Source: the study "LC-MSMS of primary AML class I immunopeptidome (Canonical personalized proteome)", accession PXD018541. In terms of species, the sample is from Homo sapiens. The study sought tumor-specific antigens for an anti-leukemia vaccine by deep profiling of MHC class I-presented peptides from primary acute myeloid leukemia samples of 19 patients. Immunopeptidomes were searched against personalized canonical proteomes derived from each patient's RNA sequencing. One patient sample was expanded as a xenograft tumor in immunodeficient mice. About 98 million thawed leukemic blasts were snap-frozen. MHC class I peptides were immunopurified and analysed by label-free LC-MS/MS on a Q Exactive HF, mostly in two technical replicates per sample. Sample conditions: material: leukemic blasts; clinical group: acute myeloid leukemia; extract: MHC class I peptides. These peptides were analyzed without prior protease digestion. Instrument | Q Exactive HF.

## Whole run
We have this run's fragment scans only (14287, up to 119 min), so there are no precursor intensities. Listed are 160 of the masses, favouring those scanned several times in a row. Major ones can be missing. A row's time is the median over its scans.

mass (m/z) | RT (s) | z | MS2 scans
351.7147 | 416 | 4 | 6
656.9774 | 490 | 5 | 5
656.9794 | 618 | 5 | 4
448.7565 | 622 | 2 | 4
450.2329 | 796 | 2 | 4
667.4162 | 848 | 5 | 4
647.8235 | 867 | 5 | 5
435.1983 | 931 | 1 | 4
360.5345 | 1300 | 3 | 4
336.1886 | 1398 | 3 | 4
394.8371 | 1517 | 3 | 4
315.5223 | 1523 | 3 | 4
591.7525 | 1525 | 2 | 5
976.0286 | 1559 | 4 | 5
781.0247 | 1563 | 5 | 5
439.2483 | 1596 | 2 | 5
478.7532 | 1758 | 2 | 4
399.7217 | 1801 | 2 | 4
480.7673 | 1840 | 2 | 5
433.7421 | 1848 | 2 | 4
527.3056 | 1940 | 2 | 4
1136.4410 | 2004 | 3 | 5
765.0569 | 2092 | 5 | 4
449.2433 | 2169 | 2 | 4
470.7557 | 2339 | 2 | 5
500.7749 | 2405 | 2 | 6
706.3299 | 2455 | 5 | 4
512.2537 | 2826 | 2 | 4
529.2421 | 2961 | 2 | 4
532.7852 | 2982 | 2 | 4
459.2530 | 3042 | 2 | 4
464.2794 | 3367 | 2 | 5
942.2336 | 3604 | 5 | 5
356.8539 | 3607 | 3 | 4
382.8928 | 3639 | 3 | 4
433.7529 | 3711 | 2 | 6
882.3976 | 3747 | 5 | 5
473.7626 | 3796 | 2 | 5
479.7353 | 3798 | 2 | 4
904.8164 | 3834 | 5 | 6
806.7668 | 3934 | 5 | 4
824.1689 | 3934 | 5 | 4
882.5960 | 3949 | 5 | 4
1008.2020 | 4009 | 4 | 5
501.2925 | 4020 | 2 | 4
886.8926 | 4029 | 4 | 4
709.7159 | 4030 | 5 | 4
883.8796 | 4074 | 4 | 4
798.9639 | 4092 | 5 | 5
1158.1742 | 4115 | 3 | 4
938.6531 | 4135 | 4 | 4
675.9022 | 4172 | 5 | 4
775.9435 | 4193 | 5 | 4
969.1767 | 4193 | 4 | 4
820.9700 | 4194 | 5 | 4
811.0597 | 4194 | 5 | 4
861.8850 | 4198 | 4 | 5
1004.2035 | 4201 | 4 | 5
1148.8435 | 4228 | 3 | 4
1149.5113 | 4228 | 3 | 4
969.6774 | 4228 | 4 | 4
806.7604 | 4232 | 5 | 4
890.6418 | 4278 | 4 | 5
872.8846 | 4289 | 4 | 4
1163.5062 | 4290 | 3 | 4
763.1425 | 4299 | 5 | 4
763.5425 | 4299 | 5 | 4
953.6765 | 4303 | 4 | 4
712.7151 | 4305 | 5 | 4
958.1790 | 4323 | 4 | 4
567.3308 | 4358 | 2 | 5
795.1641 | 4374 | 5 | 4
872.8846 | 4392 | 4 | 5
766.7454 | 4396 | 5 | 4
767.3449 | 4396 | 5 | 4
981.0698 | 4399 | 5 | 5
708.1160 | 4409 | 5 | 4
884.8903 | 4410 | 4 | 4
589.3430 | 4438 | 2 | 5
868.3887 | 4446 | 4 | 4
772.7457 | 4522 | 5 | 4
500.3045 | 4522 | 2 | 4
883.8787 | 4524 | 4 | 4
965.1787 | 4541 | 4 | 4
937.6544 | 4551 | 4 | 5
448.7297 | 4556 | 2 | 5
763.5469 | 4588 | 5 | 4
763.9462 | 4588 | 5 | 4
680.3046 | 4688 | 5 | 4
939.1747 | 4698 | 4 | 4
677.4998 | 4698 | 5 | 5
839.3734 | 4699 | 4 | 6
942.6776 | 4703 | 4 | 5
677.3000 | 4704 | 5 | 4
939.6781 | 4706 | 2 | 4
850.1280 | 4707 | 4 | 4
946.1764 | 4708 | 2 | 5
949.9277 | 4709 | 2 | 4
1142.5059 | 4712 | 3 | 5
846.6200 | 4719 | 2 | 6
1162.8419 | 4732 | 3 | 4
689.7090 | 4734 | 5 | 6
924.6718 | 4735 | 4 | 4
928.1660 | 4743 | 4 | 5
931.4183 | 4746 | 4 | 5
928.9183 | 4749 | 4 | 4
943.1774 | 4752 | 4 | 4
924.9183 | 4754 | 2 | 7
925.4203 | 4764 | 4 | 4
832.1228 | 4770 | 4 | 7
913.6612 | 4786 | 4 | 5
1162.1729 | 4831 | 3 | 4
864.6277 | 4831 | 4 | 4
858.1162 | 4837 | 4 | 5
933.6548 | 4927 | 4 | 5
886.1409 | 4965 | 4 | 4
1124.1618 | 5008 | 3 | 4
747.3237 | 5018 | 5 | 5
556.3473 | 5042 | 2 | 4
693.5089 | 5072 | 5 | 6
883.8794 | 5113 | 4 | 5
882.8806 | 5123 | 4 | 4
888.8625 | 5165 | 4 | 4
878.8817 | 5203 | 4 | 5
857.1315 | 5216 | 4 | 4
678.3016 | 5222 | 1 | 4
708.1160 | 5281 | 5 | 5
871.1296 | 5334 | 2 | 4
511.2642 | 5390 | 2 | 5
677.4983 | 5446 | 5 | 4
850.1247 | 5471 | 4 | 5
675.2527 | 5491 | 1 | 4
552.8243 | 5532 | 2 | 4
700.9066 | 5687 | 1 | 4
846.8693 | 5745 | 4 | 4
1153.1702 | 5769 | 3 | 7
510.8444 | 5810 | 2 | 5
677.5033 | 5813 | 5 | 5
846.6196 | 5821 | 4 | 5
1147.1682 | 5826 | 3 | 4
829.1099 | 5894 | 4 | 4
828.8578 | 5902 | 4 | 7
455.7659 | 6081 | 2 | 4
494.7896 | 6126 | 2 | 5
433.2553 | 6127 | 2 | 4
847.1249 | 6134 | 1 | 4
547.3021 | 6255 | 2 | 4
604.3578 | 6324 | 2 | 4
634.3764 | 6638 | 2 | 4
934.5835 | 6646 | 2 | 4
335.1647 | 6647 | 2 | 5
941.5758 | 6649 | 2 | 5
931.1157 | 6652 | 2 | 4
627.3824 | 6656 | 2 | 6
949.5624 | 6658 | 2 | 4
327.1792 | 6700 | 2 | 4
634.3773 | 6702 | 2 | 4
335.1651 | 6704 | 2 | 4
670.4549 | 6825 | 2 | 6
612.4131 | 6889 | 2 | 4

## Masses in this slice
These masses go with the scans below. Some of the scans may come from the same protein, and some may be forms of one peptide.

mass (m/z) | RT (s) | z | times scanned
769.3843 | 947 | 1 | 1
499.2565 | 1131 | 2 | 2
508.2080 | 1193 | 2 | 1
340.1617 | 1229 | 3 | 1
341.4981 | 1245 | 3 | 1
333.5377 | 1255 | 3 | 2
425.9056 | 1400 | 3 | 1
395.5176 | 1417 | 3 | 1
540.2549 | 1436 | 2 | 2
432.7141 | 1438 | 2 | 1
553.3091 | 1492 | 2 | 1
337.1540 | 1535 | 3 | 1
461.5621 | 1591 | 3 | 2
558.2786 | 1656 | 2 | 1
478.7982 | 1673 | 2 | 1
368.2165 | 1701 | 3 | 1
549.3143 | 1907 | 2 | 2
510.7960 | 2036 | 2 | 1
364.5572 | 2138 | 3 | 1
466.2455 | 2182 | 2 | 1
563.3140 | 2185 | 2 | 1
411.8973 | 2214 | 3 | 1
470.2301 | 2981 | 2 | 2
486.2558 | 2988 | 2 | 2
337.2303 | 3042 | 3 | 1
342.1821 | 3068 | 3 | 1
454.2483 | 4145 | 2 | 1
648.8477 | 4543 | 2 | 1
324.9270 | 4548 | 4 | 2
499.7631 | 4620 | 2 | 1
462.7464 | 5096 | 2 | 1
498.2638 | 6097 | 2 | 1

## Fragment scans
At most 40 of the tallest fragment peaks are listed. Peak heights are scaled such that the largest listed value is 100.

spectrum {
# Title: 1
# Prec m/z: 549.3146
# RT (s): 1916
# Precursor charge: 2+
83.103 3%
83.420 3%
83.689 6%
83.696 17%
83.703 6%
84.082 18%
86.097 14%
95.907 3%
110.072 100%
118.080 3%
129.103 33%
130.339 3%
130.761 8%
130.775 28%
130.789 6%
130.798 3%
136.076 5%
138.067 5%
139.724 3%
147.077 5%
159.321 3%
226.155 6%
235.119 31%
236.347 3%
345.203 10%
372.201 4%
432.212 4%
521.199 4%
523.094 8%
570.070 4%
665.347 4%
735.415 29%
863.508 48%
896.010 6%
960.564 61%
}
Explained peaks: 147.077 y(2) +GA, 735.415 y(7), 863.508 y(8) +K, 960.564 y(9) +P, 235.119 b(2) +HP, 345.203 b(3)-H2O, 665.347 b(5)-NH3, 226.155 int PK, 84.082 K-NH3 immonium, 86.097 L/I immonium, 110.072 H immonium, 136.076 Y immonium
Interpretation: HPKYRIGVGA, probability 0.90
From: Core histone macro-H2A.1 (MACROH2A1, O75367)

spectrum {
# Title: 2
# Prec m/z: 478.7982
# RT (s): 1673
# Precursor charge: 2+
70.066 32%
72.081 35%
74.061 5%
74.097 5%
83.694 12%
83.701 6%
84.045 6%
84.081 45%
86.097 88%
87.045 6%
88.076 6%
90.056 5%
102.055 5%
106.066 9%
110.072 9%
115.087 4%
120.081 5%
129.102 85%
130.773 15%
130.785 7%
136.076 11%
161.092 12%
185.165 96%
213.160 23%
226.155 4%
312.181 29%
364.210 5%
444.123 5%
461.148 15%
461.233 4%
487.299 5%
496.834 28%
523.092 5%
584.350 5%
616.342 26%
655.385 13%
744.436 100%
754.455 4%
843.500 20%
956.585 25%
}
Explained peaks: 90.056 y(1) +A, 161.092 y(2) +A, 487.299 y(5) +RGL, 616.342 y(6) +E, 744.436 y(7) +K, 843.500 y(8) +V, 213.160 b(2) +LV, 364.210 y(7)-NH3²⁺, 185.165 a(2), 956.585 precursor, 72.081 V immonium, 84.045 E-H2O immonium, 84.081 K-NH3 immonium, 86.097 L/I immonium, 102.055 E immonium
Interpretation: LVKERGLAA, probability 0.90
From: Dual specificity protein phosphatase 23 (DUSP23, Q9BVJ7)

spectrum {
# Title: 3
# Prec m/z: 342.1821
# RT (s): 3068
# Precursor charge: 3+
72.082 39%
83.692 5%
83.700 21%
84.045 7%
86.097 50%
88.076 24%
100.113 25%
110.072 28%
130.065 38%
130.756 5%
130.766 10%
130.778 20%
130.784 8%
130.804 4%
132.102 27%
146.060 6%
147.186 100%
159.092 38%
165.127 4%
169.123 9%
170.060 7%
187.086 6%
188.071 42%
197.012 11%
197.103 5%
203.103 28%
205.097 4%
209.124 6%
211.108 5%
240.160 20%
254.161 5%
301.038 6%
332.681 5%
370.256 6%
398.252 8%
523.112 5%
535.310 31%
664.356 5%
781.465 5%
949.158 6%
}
Explained peaks: 205.097 y(1) +W, 398.252 b(4), 535.310 b(5) +H, 664.356 b(6) +E, 332.681 b(6)²⁺, 187.086 y(1)-H2O, 197.103 b(2)-NH3, 370.256 a(4), 72.082 V immonium, 84.045 E-H2O immonium, 86.097 L/I immonium, 110.072 H immonium, 159.092 W immonium
Interpretation: GRLAHEVGW, probability 0.99
From: Large ribosomal subunit protein uL13 (RPL13A, P40429)

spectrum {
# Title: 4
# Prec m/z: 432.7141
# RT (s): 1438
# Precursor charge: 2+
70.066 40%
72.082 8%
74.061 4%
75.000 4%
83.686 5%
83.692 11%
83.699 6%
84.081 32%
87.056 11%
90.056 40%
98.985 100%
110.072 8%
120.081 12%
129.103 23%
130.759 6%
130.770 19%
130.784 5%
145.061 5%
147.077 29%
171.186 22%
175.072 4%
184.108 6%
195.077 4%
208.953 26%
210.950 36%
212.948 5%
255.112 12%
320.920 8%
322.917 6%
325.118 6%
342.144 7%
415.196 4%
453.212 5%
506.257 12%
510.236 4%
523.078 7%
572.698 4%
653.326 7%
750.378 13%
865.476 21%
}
Explained peaks: 90.056 y(1) +A, 147.077 y(2) +G, 506.257 y(6), 653.326 y(7) +F, 750.378 y(8) +P, 195.077 b(2)-NH3, 342.144 b(3)-NH3, 87.056 a(1), 184.108 a(2), 70.066 P immonium, 84.081 K-NH3 immonium, 120.081 F immonium
Interpretation: NPFKGSSGA, probability 0.99
From: Chromodomain-helicase-DNA-binding protein 4 (CHD4, Q14839)

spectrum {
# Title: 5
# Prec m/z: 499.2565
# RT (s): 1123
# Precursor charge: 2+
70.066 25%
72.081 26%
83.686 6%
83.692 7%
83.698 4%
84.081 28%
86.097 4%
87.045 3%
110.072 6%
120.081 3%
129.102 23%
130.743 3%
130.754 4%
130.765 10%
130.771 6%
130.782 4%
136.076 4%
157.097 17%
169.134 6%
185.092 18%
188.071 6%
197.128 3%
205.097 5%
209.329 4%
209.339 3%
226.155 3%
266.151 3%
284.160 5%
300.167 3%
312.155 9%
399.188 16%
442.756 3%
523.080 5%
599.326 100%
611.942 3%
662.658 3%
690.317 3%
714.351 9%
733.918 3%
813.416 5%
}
Explained peaks: 599.326 y(6), 300.167 y(6)²⁺, 714.351 y(7) +D, 813.416 y(8) +V, 185.092 b(2) +SP, 284.160 b(3) +V, 399.188 b(4) +D, 266.151 b(3)-H2O, 157.097 a(2), 169.134 int PV-CO, 197.128 int PV, 312.155 int PVD, 70.066 P immonium, 72.081 V immonium
Interpretation: SPVDPGARQA, probability 0.90
From: Rap guanine nucleotide exchange factor 6 (RAPGEF6, Q8TEU7)

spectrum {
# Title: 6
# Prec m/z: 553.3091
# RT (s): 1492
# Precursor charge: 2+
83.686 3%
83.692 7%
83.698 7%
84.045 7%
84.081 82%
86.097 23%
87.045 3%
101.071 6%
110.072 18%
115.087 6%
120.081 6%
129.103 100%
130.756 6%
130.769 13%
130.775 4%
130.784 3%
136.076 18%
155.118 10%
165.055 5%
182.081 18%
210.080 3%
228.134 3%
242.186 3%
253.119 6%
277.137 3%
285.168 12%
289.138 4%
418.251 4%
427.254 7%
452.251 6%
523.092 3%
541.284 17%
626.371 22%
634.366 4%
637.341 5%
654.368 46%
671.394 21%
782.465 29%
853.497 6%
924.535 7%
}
Explained peaks: 182.081 y(1) +Y, 253.119 y(2) +A, 452.251 y(4) +KA, 285.168 b(2) +QR, 541.284 b(4) +QQ, 654.368 b(5) +I, 782.465 b(6) +K, 853.497 b(7) +A, 427.254 b(7)²⁺, 924.535 b(8) +A, 637.341 b(5)-NH3, 418.251 b(7)-H2O²⁺, 101.071 a(1), 626.371 a(5), 84.045 Q-NH3 immonium, 84.081 K-NH3 immonium, 86.097 L/I immonium, 136.076 Y immonium
Interpretation: QRQQIKAAY, probability 0.99
From: Annexin A1 (ANXA1, P04083)

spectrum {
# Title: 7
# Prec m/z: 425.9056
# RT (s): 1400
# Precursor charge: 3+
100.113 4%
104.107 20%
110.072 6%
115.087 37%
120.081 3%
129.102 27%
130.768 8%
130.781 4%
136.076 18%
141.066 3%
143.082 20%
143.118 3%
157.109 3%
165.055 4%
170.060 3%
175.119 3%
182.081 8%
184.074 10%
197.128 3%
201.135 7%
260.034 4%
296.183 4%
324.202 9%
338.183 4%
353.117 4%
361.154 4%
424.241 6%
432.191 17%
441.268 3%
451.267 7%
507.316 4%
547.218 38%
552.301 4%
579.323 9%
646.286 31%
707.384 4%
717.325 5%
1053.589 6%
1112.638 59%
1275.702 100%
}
Explained peaks: 182.081 y(1) +Y, 338.183 y(2) +R, 451.267 y(3) +L, 579.323 y(4) +Q, 707.384 y(5) +Q, 157.109 b(2)²⁺ +RR, 441.268 b(3) +Q, 296.183 b(2)-NH3, 424.241 b(3)-NH3, 552.301 b(4)-NH3, 1275.702 precursor, 136.076 Y immonium
Interpretation: RRQQQQLRY, probability 0.90
From: SAFB-like transcription modulator (SLTM, Q9NWH9)

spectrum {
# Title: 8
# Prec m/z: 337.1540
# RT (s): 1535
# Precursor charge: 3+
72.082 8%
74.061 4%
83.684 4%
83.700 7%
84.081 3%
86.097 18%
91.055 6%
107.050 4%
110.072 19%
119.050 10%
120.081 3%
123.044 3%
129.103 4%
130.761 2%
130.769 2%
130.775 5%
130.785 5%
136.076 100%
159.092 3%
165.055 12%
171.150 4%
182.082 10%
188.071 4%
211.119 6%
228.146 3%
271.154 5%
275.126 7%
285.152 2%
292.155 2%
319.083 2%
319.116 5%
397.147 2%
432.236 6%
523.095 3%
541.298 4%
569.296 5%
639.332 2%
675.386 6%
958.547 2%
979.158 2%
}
Explained peaks: 182.082 y(1) +Y, 228.146 b(2) +AR, 432.236 b(4) +FG, 569.296 b(5) +H, 285.152 b(5)²⁺, 211.119 b(2)-NH3, 541.298 a(5), 397.147 int HGSD, 110.072 H immonium, 120.081 F immonium, 136.076 Y immonium
Interpretation: ARFGHGSDY, probability 0.99
From: SAFB-like transcription modulator (SLTM, Q9NWH9)

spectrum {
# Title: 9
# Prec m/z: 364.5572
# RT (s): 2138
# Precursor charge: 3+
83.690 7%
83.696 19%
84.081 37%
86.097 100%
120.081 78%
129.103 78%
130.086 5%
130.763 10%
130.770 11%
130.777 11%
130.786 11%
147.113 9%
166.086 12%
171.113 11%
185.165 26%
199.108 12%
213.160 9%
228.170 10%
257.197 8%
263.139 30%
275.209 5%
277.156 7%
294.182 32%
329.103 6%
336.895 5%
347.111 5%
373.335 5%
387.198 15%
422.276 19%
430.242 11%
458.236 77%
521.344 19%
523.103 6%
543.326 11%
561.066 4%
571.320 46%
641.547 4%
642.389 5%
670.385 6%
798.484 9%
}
Explained peaks: 166.086 y(1) +F, 294.182 y(2) +K, 422.276 y(3) +K, 521.344 y(4) +V, 387.198 b(3) +TRE, 458.236 b(4) +A, 571.320 b(5) +L, 670.385 b(6) +V, 798.484 b(7) +K, 277.156 y(2)-NH3, 430.242 a(4), 543.326 a(5), 185.165 int LV-CO, 213.160 int LV, 228.170 int VK, 257.197 int KK, 84.081 K-NH3 immonium, 86.097 L/I immonium, 120.081 F immonium
Interpretation: TREALVKKF, probability 0.99
From: Telomeric repeat-binding factor 2-interacting protein 1 (TERF2IP, Q9NYB0)

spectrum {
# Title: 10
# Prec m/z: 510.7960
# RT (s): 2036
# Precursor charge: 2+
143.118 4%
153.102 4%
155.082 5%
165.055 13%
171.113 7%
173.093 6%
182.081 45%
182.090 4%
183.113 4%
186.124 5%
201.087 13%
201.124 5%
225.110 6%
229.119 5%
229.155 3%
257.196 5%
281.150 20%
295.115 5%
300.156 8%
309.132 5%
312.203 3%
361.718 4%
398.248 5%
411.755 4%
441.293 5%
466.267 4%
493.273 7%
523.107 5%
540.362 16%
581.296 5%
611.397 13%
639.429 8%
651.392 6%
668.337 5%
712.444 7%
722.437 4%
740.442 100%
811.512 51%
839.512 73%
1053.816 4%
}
Explained peaks: 182.081 y(1) +Y, 281.150 y(2) +V, 441.293 b(4), 540.362 b(5) +V, 611.397 b(6) +A, 740.442 b(7) +E, 839.512 b(8) +V, 722.437 b(7)-H2O, 361.718 b(7)-H2O²⁺, 712.444 a(7), 811.512 a(8), 143.118 int VA-CO, 171.113 int VA, 173.093 int AE-CO, 201.087 int AE, 201.124 int EV-CO, 229.119 int EV, 300.156 int VAE
Interpretation: GRKVVAEVY, probability 0.99
From: Poly(U)-binding-splicing factor PUF60 (PUF60, Q9UHX1)

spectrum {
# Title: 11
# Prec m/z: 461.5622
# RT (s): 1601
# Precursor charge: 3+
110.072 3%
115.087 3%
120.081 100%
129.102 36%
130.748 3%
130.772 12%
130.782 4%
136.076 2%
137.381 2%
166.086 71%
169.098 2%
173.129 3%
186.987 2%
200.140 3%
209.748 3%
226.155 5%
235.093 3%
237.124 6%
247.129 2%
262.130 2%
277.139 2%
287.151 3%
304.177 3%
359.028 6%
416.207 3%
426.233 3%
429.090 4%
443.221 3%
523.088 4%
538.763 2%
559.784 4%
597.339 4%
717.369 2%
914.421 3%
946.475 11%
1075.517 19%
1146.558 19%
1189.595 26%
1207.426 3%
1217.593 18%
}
Explained peaks: 166.086 y(1) +F, 237.124 y(2) +A, 304.177 b(2) +FR, 597.339 b(4) +HR, 946.475 b(7) +HPD, 1075.517 b(8) +E, 1146.558 b(9) +A, 1217.593 b(10) +A, 287.151 b(2)-NH3, 717.369 b(5)-NH3, 1189.595 a(10), 110.072 H immonium, 120.081 F immonium
Interpretation: FRHRHPDEAAF, probability 0.99
From: Fibrinogen alpha chain (FGA, P02671)

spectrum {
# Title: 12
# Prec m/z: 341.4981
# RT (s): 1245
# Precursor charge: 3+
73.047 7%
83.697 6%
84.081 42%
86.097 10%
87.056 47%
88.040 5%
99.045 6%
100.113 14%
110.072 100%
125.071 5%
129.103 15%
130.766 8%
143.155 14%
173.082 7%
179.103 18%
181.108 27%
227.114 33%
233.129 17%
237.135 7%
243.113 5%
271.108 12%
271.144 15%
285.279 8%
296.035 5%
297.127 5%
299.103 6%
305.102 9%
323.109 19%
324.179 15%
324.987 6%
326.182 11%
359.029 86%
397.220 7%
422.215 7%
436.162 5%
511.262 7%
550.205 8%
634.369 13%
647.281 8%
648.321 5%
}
Explained peaks: 227.114 y(2) +HA, 326.182 y(3) +V, 397.220 y(4) +A, 511.262 y(5) +N, 648.321 y(6) +H, 87.056 a(1), 422.215 int HNAV, 110.072 H immonium
Interpretation: NPYHNAVHA, probability 0.99
From: High affinity 3',5'-cyclic-AMP phosphodiesterase 7A (PDE7A, Q13946) (or a close relative)

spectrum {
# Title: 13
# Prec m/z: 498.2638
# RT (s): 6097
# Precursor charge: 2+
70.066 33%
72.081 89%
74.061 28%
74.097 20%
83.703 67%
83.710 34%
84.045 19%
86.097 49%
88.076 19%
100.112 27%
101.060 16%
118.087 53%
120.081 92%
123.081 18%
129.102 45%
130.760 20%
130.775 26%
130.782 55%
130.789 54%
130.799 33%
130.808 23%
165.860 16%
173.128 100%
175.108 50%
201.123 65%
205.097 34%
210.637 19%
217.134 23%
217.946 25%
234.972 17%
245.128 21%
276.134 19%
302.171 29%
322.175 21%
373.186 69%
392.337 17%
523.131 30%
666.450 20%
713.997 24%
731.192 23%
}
Explained peaks: 118.087 y(1) +V, 175.108 y(2) +G, 322.175 y(3) +F, 201.123 b(2) +SL, 302.171 b(3) +T, 173.128 a(2), 205.097 int FG, 217.134 int PF-CO, 245.128 int PF, 276.134 int FQ, 373.186 int PFQ, 70.066 P immonium, 72.081 V immonium, 74.061 T immonium, 84.045 Q-NH3 immonium, 86.097 L/I immonium, 120.081 F immonium
Interpretation: SLTPFQFGV, probability 0.99
From: Nuclear pore complex protein Nup153 (NUP153, P49790)

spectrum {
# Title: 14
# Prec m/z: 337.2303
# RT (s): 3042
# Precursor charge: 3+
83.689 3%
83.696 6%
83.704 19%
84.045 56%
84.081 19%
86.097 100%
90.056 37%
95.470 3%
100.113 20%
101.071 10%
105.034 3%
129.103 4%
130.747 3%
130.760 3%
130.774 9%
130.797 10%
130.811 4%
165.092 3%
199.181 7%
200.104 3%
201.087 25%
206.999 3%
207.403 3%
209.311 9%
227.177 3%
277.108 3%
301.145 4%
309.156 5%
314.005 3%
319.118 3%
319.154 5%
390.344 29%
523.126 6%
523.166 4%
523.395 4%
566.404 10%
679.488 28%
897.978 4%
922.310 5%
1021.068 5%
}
Explained peaks: 90.056 y(1) +A, 566.404 b(5), 679.488 b(6) +I, 200.104 y(2)-H2O, 201.087 y(2)-NH3, 199.181 int II-CO, 227.177 int II, 84.045 Q-NH3 immonium, 84.081 K-NH3 immonium, 86.097 L/I immonium, 101.071 Q immonium
Interpretation: KPKVIIIQA, probability 0.90
From: Caspase-1 (CASP1, P29466)

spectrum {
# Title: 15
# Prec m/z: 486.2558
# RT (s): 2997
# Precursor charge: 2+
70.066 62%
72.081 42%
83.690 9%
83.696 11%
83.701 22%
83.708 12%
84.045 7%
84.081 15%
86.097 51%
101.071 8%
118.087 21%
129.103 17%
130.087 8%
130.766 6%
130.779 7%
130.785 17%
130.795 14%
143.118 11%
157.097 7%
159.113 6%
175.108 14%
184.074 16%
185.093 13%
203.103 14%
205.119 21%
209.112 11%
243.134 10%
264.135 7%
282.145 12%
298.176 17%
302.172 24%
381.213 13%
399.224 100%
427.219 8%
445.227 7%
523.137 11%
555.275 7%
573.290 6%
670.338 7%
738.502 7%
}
Explained peaks: 118.087 y(1) +V, 205.119 y(2) +S, 302.172 y(3) +P, 399.224 y(4) +P, 203.103 b(2) +TT, 445.227 b(4) +LE, 573.290 b(5) +Q, 670.338 b(6) +P, 381.213 y(4)-H2O, 185.093 b(2)-H2O, 298.176 b(3)-H2O, 427.219 b(4)-H2O, 555.275 b(5)-H2O, 175.108 a(2), 243.134 int LE, 264.135 int PPS-H2O, 282.145 int PPS, 70.066 P immonium, 72.081 V immonium, 84.045 E-H2O immonium, 86.097 L/I immonium, 101.071 Q immonium
Interpretation: TTLEQPPSV, probability 0.90

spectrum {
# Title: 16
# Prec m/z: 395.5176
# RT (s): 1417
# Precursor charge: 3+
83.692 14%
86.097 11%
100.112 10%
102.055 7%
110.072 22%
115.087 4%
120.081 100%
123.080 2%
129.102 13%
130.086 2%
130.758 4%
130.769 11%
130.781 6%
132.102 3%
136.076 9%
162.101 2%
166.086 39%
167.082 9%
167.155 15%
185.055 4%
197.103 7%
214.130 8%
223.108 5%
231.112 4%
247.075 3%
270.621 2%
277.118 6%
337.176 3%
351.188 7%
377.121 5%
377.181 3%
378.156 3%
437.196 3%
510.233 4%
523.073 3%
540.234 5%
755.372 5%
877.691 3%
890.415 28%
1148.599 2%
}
Explained peaks: 166.086 y(1) +F, 214.130 b(2) +GR, 351.188 b(3) +H, 890.415 b(7), 510.233 b(8)²⁺ +E, 277.118 y(2)-H2O, 197.103 b(2)-NH3, 437.196 b(7)-NH3²⁺, 247.075 int MD, 540.234 int HRMD, 102.055 E immonium, 110.072 H immonium, 120.081 F immonium
Interpretation: GRHHRMDEF, probability 0.99
From: Histone deacetylase complex subunit SAP18 (SAP18, O00422)

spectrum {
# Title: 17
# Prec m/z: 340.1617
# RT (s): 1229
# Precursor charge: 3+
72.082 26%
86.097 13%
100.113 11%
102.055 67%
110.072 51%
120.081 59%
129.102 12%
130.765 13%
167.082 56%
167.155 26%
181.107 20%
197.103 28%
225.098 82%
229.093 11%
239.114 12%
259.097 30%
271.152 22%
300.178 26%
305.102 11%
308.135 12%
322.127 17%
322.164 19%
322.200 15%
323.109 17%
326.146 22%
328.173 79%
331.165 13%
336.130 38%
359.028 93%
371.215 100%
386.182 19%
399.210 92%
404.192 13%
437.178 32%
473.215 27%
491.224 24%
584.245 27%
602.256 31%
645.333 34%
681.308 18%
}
Explained peaks: 404.192 y(3) +HTF, 491.224 y(4) +S, 271.152 b(3) +GRG, 328.173 b(4) +G, 399.210 b(5) +A, 386.182 y(3)-H2O, 473.215 y(4)-H2O, 602.256 y(5)-H2O, 197.103 b(2)-NH3, 300.178 a(4), 371.215 a(5), 308.135 int SHT-H2O, 326.146 int SHT, 102.055 E immonium, 110.072 H immonium, 120.081 F immonium
Interpretation: GRGGAESHTF, probability 0.99
From: Cysteine-rich protein 1 (CRIP1, P50238)

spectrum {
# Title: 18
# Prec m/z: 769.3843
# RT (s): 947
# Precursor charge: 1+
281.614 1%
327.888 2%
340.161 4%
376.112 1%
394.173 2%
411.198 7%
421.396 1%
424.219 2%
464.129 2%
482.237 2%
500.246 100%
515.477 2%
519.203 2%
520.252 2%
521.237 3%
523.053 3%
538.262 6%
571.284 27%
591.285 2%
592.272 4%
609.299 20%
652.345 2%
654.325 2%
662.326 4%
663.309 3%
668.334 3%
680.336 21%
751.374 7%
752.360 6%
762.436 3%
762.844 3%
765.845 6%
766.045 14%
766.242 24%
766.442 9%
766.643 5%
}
Explained peaks: 500.246 y(6), 571.284 y(7) +A, 668.334 y(8) +P, 424.219 b(5), 538.262 b(6) +N, 609.299 b(7) +A, 680.336 b(8) +A, 520.252 b(6)-H2O, 521.237 b(6)-NH3, 591.285 b(7)-H2O, 592.272 b(7)-NH3, 662.326 b(8)-H2O, 663.309 b(8)-NH3, 652.345 a(8), 751.374 precursor-H2O, 752.360 precursor-NH3, 340.161 int APGN, 411.198 int PGNAA
Interpretation: TPAPGNAAA, probability 0.99
From: BTB/POZ domain-containing protein 2 (BTBD2, Q9BX70)

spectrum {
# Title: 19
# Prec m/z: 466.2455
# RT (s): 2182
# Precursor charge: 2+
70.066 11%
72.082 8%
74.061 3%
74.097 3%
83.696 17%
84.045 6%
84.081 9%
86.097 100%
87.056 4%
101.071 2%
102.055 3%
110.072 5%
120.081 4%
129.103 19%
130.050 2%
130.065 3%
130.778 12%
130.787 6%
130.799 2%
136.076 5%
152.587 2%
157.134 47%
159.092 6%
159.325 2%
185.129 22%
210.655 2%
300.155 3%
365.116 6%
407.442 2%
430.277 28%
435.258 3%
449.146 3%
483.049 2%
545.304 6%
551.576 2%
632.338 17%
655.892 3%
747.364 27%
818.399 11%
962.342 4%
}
Explained peaks: 430.277 y(4), 545.304 y(5) +D, 632.338 y(6) +S, 747.364 y(7) +D, 818.399 y(8) +A, 185.129 b(2) +LA, 300.155 b(3) +D, 157.134 a(2), 86.097 L/I immonium
Interpretation: LADSDARAL, probability 0.99
From: Annexin A1 (ANXA1, P04083)

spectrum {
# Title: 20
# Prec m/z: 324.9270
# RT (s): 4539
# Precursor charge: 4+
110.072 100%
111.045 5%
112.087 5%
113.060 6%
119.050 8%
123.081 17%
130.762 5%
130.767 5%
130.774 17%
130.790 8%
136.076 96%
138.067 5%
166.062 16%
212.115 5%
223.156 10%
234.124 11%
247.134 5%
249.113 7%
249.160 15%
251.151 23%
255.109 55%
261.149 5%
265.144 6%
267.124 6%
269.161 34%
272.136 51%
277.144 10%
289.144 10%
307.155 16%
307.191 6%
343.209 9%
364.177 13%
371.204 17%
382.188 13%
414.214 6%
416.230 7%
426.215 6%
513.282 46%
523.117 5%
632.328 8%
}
Explained peaks: 269.161 y(2) +HL, 416.230 y(3) +F, 513.282 y(4) +P, 272.136 b(2) +DR, 371.204 b(3) +V, 251.151 y(2)-H2O, 255.109 b(2)-NH3, 343.209 a(3), 382.188 int HPF, 414.214 int YIH, 110.072 H immonium, 112.087 R-NH3 immonium, 136.076 Y immonium
Interpretation: DRVYIHPFHL, probability 0.99
From: Angiotensinogen (AGT, P01019)

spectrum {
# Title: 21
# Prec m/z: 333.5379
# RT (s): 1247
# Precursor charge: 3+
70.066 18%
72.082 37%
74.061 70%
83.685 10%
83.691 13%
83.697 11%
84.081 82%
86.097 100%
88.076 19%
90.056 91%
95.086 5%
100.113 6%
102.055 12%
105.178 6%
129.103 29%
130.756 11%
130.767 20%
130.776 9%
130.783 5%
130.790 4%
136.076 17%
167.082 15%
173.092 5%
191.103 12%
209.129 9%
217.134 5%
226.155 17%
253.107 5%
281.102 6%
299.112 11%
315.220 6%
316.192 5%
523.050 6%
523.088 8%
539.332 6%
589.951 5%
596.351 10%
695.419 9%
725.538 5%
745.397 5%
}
Explained peaks: 90.056 y(1) +A, 191.103 y(2) +T, 226.155 b(2) +KP, 596.351 b(5) +KNQ, 695.419 b(6) +V, 173.092 y(2)-H2O, 209.129 b(2)-NH3, 70.066 P immonium, 72.082 V immonium, 74.061 T immonium, 84.081 K-NH3 immonium, 86.097 L/I immonium
Interpretation: KPKNQVITA, probability 0.95
From: BBSome complex member BBS2 (BBS2, Q9BXC9)

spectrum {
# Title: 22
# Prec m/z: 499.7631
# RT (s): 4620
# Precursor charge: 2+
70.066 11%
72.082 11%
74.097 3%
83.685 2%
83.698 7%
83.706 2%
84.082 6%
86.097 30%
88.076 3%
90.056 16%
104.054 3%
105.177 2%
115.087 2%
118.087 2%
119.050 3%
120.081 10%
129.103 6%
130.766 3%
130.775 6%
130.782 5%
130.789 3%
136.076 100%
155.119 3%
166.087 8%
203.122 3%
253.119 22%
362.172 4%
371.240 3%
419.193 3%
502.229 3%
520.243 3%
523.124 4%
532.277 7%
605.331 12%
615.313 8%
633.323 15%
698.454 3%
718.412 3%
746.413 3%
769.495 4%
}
Explained peaks: 90.056 y(1) +A, 253.119 y(2) +Y, 362.172 b(3) +TPY, 520.243 b(5) +TG, 633.323 b(6) +I, 746.413 b(7) +L, 502.229 b(5)-H2O, 615.313 b(6)-H2O, 605.331 a(6), 718.412 a(7), 419.193 int PYTG, 532.277 int PYTGI, 70.066 P immonium, 86.097 L/I immonium, 136.076 Y immonium
Interpretation: TPYTGILYA, probability 0.95
From: Trifunctional purine biosynthetic protein adenosine-3 (GART, P22102)

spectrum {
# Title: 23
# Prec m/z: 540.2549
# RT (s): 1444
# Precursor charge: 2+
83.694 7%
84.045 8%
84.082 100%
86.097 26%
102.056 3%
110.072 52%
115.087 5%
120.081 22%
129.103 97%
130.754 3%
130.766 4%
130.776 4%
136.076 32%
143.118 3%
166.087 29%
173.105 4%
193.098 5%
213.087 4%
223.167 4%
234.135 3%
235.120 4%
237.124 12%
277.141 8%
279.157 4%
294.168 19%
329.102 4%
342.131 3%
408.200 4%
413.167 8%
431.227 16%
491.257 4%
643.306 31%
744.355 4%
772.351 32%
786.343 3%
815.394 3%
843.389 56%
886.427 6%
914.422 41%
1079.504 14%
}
Against scan 11, the neutral mass is about 303.17 Da lighter. Shared peaks include that scan's y(1) and y(2). Shifted by that mass: scan 11's b(4) to 294.168 (b(2) here), b(7) to 643.306 (b(5) here), b(8) to 772.351 (b(6) here), b(9) to 843.389 (b(7) here), b(10) to 914.422 (b(8) here).
Explained peaks: 166.087 y(1) +F, 237.124 y(2) +A, 786.343 y(7), 294.168 b(2) +HR, 431.227 b(3) +H, 643.306 b(5) +PD, 772.351 b(6) +E, 843.389 b(7) +A, 914.422 b(8) +A, 277.141 b(2)-NH3, 744.355 a(6), 815.394 a(7), 886.427 a(8), 1079.504 precursor, 213.087 int PD, 235.120 int HP, 342.131 int PDE, 413.167 int PDEA, 84.045 E-H2O immonium, 102.056 E immonium, 110.072 H immonium, 120.081 F immonium
Interpretation: HRHPDEAAF, probability 0.99
From: Fibrinogen alpha chain (FGA, P02671)

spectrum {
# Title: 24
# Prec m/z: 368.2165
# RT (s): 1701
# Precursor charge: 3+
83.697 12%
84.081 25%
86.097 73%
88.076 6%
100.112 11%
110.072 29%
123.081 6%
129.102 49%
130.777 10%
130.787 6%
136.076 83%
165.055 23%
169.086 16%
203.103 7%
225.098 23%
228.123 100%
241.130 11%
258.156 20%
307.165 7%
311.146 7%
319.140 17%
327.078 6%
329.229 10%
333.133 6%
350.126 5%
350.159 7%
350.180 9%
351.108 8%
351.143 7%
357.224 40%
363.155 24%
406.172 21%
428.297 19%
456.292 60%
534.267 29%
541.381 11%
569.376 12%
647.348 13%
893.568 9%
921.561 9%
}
Explained peaks: 319.140 y(2) +HY, 406.172 y(3) +S, 534.267 y(4) +K, 647.348 y(5) +L, 258.156 b(2) +TR, 357.224 b(3) +V, 456.292 b(4) +V, 569.376 b(5) +L, 921.561 b(8) +KSH, 241.130 b(2)-NH3, 329.229 a(3), 428.297 a(4), 541.381 a(5), 893.568 a(8), 225.098 int SH, 84.081 K-NH3 immonium, 86.097 L/I immonium, 110.072 H immonium, 136.076 Y immonium
Interpretation: TRVVLKSHY, probability 0.99
From: Intraflagellar transport protein 172 homolog (IFT172, Q9UG01)

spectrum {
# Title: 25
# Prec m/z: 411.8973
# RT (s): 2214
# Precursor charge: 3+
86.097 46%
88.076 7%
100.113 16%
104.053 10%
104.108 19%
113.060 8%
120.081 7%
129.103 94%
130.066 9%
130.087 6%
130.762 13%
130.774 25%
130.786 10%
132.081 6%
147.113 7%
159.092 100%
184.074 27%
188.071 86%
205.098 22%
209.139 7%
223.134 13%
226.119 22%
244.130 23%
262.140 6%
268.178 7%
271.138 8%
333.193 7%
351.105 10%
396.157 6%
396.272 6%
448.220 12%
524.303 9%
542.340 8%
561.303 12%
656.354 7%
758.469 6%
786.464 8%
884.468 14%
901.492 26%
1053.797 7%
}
Explained peaks: 205.098 y(1) +W, 333.193 y(2) +K, 448.220 y(3) +D, 561.303 y(4) +I, 542.340 b(4), 786.464 b(6) +MI, 901.492 b(7) +D, 268.178 b(2)-NH3, 396.272 b(3)-NH3, 656.354 b(5)-NH3, 884.468 b(7)-NH3, 758.469 a(6), 86.097 L/I immonium, 104.053 M immonium, 159.092 W immonium
Interpretation: KRKEMIDKW, probability 0.99
From: Spectrin beta chain, non-erythrocytic 1 (SPTBN1, Q01082)

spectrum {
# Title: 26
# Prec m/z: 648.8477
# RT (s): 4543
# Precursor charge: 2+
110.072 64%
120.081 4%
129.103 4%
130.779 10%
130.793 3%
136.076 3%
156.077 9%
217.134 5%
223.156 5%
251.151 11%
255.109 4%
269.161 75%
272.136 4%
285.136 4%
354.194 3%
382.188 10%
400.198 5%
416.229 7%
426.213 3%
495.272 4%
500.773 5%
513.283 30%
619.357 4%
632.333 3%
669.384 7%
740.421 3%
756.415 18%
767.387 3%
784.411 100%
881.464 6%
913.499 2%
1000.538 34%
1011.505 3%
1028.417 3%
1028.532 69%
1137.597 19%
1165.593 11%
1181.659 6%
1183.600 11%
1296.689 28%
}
The same neutral mass as scan 20, in a different charge state and at about the same time. Recurring here: that scan's b(2), y(2), y(3) and y(4).
Explained peaks: 269.161 y(2) +HL, 416.229 y(3) +F, 513.283 y(4) +P, 1181.659 y(9), 272.136 b(2) +DR, 784.411 b(6), 881.464 b(7) +P, 1028.532 b(8) +F, 1165.593 b(9) +H, 251.151 y(2)-H2O, 495.272 y(4)-H2O, 255.109 b(2)-NH3, 767.387 b(6)-NH3, 1011.505 b(8)-NH3, 756.415 a(6), 1000.538 a(8), 1137.597 a(9), 1296.689 precursor, 285.136 int FH, 382.188 int HPF, 110.072 H immonium, 120.081 F immonium, 136.076 Y immonium
Interpretation: DRVYIHPFHL, probability 0.99
From: Angiotensinogen (AGT, P01019)

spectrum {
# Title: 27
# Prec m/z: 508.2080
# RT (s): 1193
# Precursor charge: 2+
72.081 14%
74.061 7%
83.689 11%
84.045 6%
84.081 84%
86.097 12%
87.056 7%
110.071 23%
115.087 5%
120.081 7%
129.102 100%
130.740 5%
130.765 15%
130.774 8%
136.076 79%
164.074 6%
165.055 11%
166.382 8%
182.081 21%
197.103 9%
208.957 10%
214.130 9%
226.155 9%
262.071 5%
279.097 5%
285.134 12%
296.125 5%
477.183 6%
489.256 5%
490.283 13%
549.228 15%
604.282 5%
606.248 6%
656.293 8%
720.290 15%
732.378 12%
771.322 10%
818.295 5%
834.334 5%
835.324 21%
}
Explained peaks: 182.081 y(1) +Y, 296.125 y(2) +N, 214.130 b(2) +GR, 549.228 b(5) +MGM(+15.99), 606.248 b(6) +G, 720.290 b(7) +N, 834.334 b(8) +N, 279.097 y(2)-NH3, 197.103 b(2)-NH3, 656.293 b(7)-CH4SO, 87.056 N immonium, 136.076 Y immonium
Interpretation: GRMGM(+15.99)GNNY, probability 0.50; alternatively GRM(+15.99)GMGNNY, probability 0.45
From: Heterogeneous nuclear ribonucleoprotein H3 (HNRNPH3, P31942)

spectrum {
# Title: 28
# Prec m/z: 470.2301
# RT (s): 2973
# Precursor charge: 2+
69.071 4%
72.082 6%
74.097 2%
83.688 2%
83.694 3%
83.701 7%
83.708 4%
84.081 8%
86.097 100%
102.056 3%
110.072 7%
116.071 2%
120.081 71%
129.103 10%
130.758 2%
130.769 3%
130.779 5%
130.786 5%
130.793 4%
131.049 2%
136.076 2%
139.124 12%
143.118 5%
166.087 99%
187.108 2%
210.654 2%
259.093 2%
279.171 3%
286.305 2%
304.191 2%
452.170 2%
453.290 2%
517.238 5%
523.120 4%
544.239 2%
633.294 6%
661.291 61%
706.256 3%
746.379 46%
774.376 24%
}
Explained peaks: 166.087 y(1) +F, 279.171 y(2) +I, 517.238 b(5), 661.291 b(7) +SG, 774.376 b(8) +I, 633.294 a(7), 746.379 a(8), 86.097 L/I immonium, 102.056 E immonium, 120.081 F immonium
Interpretation: SRGSESGIF, probability 0.85
From: Fibrinogen alpha chain (FGA, P02671)

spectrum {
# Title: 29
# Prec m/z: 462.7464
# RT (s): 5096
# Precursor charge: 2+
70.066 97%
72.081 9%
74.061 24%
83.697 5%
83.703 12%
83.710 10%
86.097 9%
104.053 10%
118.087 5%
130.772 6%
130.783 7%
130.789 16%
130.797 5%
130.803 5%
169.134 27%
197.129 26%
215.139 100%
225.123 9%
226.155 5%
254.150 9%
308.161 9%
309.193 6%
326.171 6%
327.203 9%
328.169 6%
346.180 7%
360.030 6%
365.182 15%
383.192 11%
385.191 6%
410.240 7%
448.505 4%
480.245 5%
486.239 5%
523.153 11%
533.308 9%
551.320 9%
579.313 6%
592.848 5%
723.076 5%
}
Explained peaks: 118.087 y(1) +V, 215.139 y(2) +P, 346.180 y(3) +M, 225.123 b(2) +(-17.03)-QL, 326.171 b(3) +T, 383.192 b(4) +G, 480.245 b(5) +P, 579.313 b(6) +V, 328.169 y(3)-H2O, 308.161 b(3)-H2O, 365.182 b(4)-H2O, 197.129 a(2), 551.320 a(6), 254.150 int GPV, 385.191 int GPVM, 70.066 P immonium, 72.081 V immonium, 74.061 T immonium, 86.097 L/I immonium, 104.053 M immonium
Interpretation: (-17.03)-QLTGPVMPV, probability 0.99
From: Large ribosomal subunit protein eL13 (RPL13, P26373)

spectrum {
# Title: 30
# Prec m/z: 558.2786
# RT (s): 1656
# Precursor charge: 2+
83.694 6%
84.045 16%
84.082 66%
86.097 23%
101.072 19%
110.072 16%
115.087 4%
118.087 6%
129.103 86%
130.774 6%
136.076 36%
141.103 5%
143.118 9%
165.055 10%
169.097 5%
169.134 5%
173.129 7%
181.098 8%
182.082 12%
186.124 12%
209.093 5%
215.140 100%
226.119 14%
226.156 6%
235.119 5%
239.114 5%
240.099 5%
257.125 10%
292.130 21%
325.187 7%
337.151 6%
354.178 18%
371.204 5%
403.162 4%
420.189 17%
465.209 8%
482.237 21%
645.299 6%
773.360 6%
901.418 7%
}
Explained peaks: 118.087 y(1) +V, 215.140 y(2) +P, 292.130 b(2) +YQ, 420.189 b(3) +Q, 645.299 b(5) +PQ, 773.360 b(6) +Q, 901.418 b(7) +Q, 325.187 y(3)-H2O, 403.162 b(3)-NH3, 354.178 int QQP, 482.237 int QQPQ, 84.045 Q-NH3 immonium, 101.072 Q immonium, 136.076 Y immonium
Interpretation: YQQPQQQPV, probability 0.99
From: LIM and SH3 domain protein 1 (LASP1, Q14847)

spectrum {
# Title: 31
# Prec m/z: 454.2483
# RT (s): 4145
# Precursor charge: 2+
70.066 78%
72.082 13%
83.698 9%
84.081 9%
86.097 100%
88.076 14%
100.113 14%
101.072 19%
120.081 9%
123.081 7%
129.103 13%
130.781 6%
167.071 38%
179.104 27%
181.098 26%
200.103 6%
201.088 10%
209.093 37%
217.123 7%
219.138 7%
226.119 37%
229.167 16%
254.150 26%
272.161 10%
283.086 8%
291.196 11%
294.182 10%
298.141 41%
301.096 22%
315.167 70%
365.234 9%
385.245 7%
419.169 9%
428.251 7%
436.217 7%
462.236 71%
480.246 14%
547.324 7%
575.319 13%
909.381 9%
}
Explained peaks: 315.167 y(3) +PQA, 428.251 y(4) +L, 209.093 b(2) +(-17.03)-QP, 480.246 b(5) +LGT, 200.103 y(2)-H2O, 201.088 y(2)-NH3, 298.141 y(3)-NH3, 462.236 b(5)-H2O, 575.319 b(6)-H2O, 181.098 a(2), 294.182 a(3), 226.119 int PQ, 254.150 int LGT-H2O, 272.161 int LGT, 385.245 int LGTL, 70.066 P immonium, 86.097 L/I immonium, 101.072 Q immonium
Interpretation: (-17.03)-QPLGTLPQA, probability 0.90
From: Poly(U)-binding-splicing factor PUF60 (PUF60, Q9UHX1)

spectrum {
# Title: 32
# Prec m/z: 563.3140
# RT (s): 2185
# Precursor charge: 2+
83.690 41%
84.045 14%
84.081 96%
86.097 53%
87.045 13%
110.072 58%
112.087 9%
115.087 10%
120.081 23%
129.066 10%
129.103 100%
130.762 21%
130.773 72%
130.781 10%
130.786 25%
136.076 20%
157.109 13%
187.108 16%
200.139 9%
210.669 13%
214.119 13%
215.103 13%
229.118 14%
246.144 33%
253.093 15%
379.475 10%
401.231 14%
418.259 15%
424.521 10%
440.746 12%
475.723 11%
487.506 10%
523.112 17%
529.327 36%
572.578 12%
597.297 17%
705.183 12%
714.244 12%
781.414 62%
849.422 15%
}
Explained peaks: 246.144 y(2) +NL, 597.297 y(5) +HDV, 401.231 b(3) +RLM, 529.327 b(4) +K, 781.414 b(6) +HD, 440.746 b(7)²⁺ +V, 229.118 y(2)-NH3, 84.081 K-NH3 immonium, 86.097 L/I immonium, 110.072 H immonium, 112.087 R-NH3 immonium
Interpretation: RLMKHDVNL, probability 0.98
From: Pre-mRNA-processing-splicing factor 8 (PRPF8, Q6P2Q9)

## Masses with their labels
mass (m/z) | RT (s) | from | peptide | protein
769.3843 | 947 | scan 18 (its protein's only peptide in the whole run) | TPAPGNAAA | BTBD2 (rests on one peptide)
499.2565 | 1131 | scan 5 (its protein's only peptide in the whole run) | SPVDPGARQA | RAPGEF6 (rests on one peptide)
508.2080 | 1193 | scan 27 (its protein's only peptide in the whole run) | GRMGM(+15.99)GNNY (site uncertain) | HNRNPH3 (rests on one peptide)
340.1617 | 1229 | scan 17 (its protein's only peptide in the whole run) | GRGGAESHTF | CRIP1 (rests on one peptide)
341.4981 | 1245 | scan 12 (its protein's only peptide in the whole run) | NPYHNAVHA | PDE7A (or a close relative) (rests on one peptide)
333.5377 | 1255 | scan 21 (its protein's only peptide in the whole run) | KPKNQVITA | BBS2 (rests on one peptide)
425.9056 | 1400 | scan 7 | RRQQQQLRY | SLTM
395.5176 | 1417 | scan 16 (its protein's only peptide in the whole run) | GRHHRMDEF | SAP18 (rests on one peptide)
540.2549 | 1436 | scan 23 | HRHPDEAAF | FGA
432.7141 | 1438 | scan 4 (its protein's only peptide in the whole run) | NPFKGSSGA | CHD4 (rests on one peptide)
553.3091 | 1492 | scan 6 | QRQQIKAAY | ANXA1
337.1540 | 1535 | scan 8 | ARFGHGSDY | SLTM
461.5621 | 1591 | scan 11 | FRHRHPDEAAF | FGA
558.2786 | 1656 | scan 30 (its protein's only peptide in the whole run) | YQQPQQQPV | LASP1 (rests on one peptide)
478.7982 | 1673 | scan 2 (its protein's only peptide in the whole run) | LVKERGLAA | DUSP23 (rests on one peptide)
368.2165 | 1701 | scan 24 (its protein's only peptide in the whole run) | TRVVLKSHY | IFT172 (rests on one peptide)
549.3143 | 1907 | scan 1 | HPKYRIGVGA | MACROH2A1
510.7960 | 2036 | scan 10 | GRKVVAEVY | PUF60
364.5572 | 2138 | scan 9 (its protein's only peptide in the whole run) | TREALVKKF | TERF2IP (rests on one peptide)
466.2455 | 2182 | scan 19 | LADSDARAL | ANXA1
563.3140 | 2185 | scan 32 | RLMKHDVNL | PRPF8
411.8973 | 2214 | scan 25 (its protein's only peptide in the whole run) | KRKEMIDKW | SPTBN1 (rests on one peptide)
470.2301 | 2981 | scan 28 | SRGSESGIF | FGA
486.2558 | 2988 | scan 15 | TTLEQPPSV | -
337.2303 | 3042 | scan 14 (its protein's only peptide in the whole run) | KPKVIIIQA | CASP1 (rests on one peptide)
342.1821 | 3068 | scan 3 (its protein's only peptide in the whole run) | GRLAHEVGW | RPL13A (rests on one peptide)
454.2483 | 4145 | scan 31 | (-17.03)-QPLGTLPQA | PUF60
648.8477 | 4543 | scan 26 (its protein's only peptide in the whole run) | DRVYIHPFHL | AGT (rests on one peptide)
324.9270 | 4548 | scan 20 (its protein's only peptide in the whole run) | DRVYIHPFHL | AGT (rests on one peptide)
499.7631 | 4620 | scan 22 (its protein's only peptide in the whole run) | TPYTGILYA | GART (rests on one peptide)
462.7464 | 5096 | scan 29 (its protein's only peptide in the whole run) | (-17.03)-QLTGPVMPV | RPL13 (rests on one peptide)
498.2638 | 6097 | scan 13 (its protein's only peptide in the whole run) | SLTPFQFGV | NUP153 (rests on one peptide)

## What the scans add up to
- Scans 6 and 19: 2 peptides of Annexin A1 (ANXA1, P04083). These scans cover residues 76-84 and 198-206 of its 346 residues.
- Scans 7 and 8: 2 peptides of SAFB-like transcription modulator (SLTM, Q9NWH9). These scans cover residues 710-718 and 753-761 of its 1034 residues.
- Scans 10 and 31: 2 peptides of Poly(U)-binding-splicing factor PUF60 (PUF60, Q9UHX1). These scans cover residues 362-370 and 539-547 of its 559 residues.
- Scans 11, 23 and 28: 3 peptides of Fibrinogen alpha chain (FGA, P02671). These scans cover residues 509-519 and 546-554 of its 866 residues.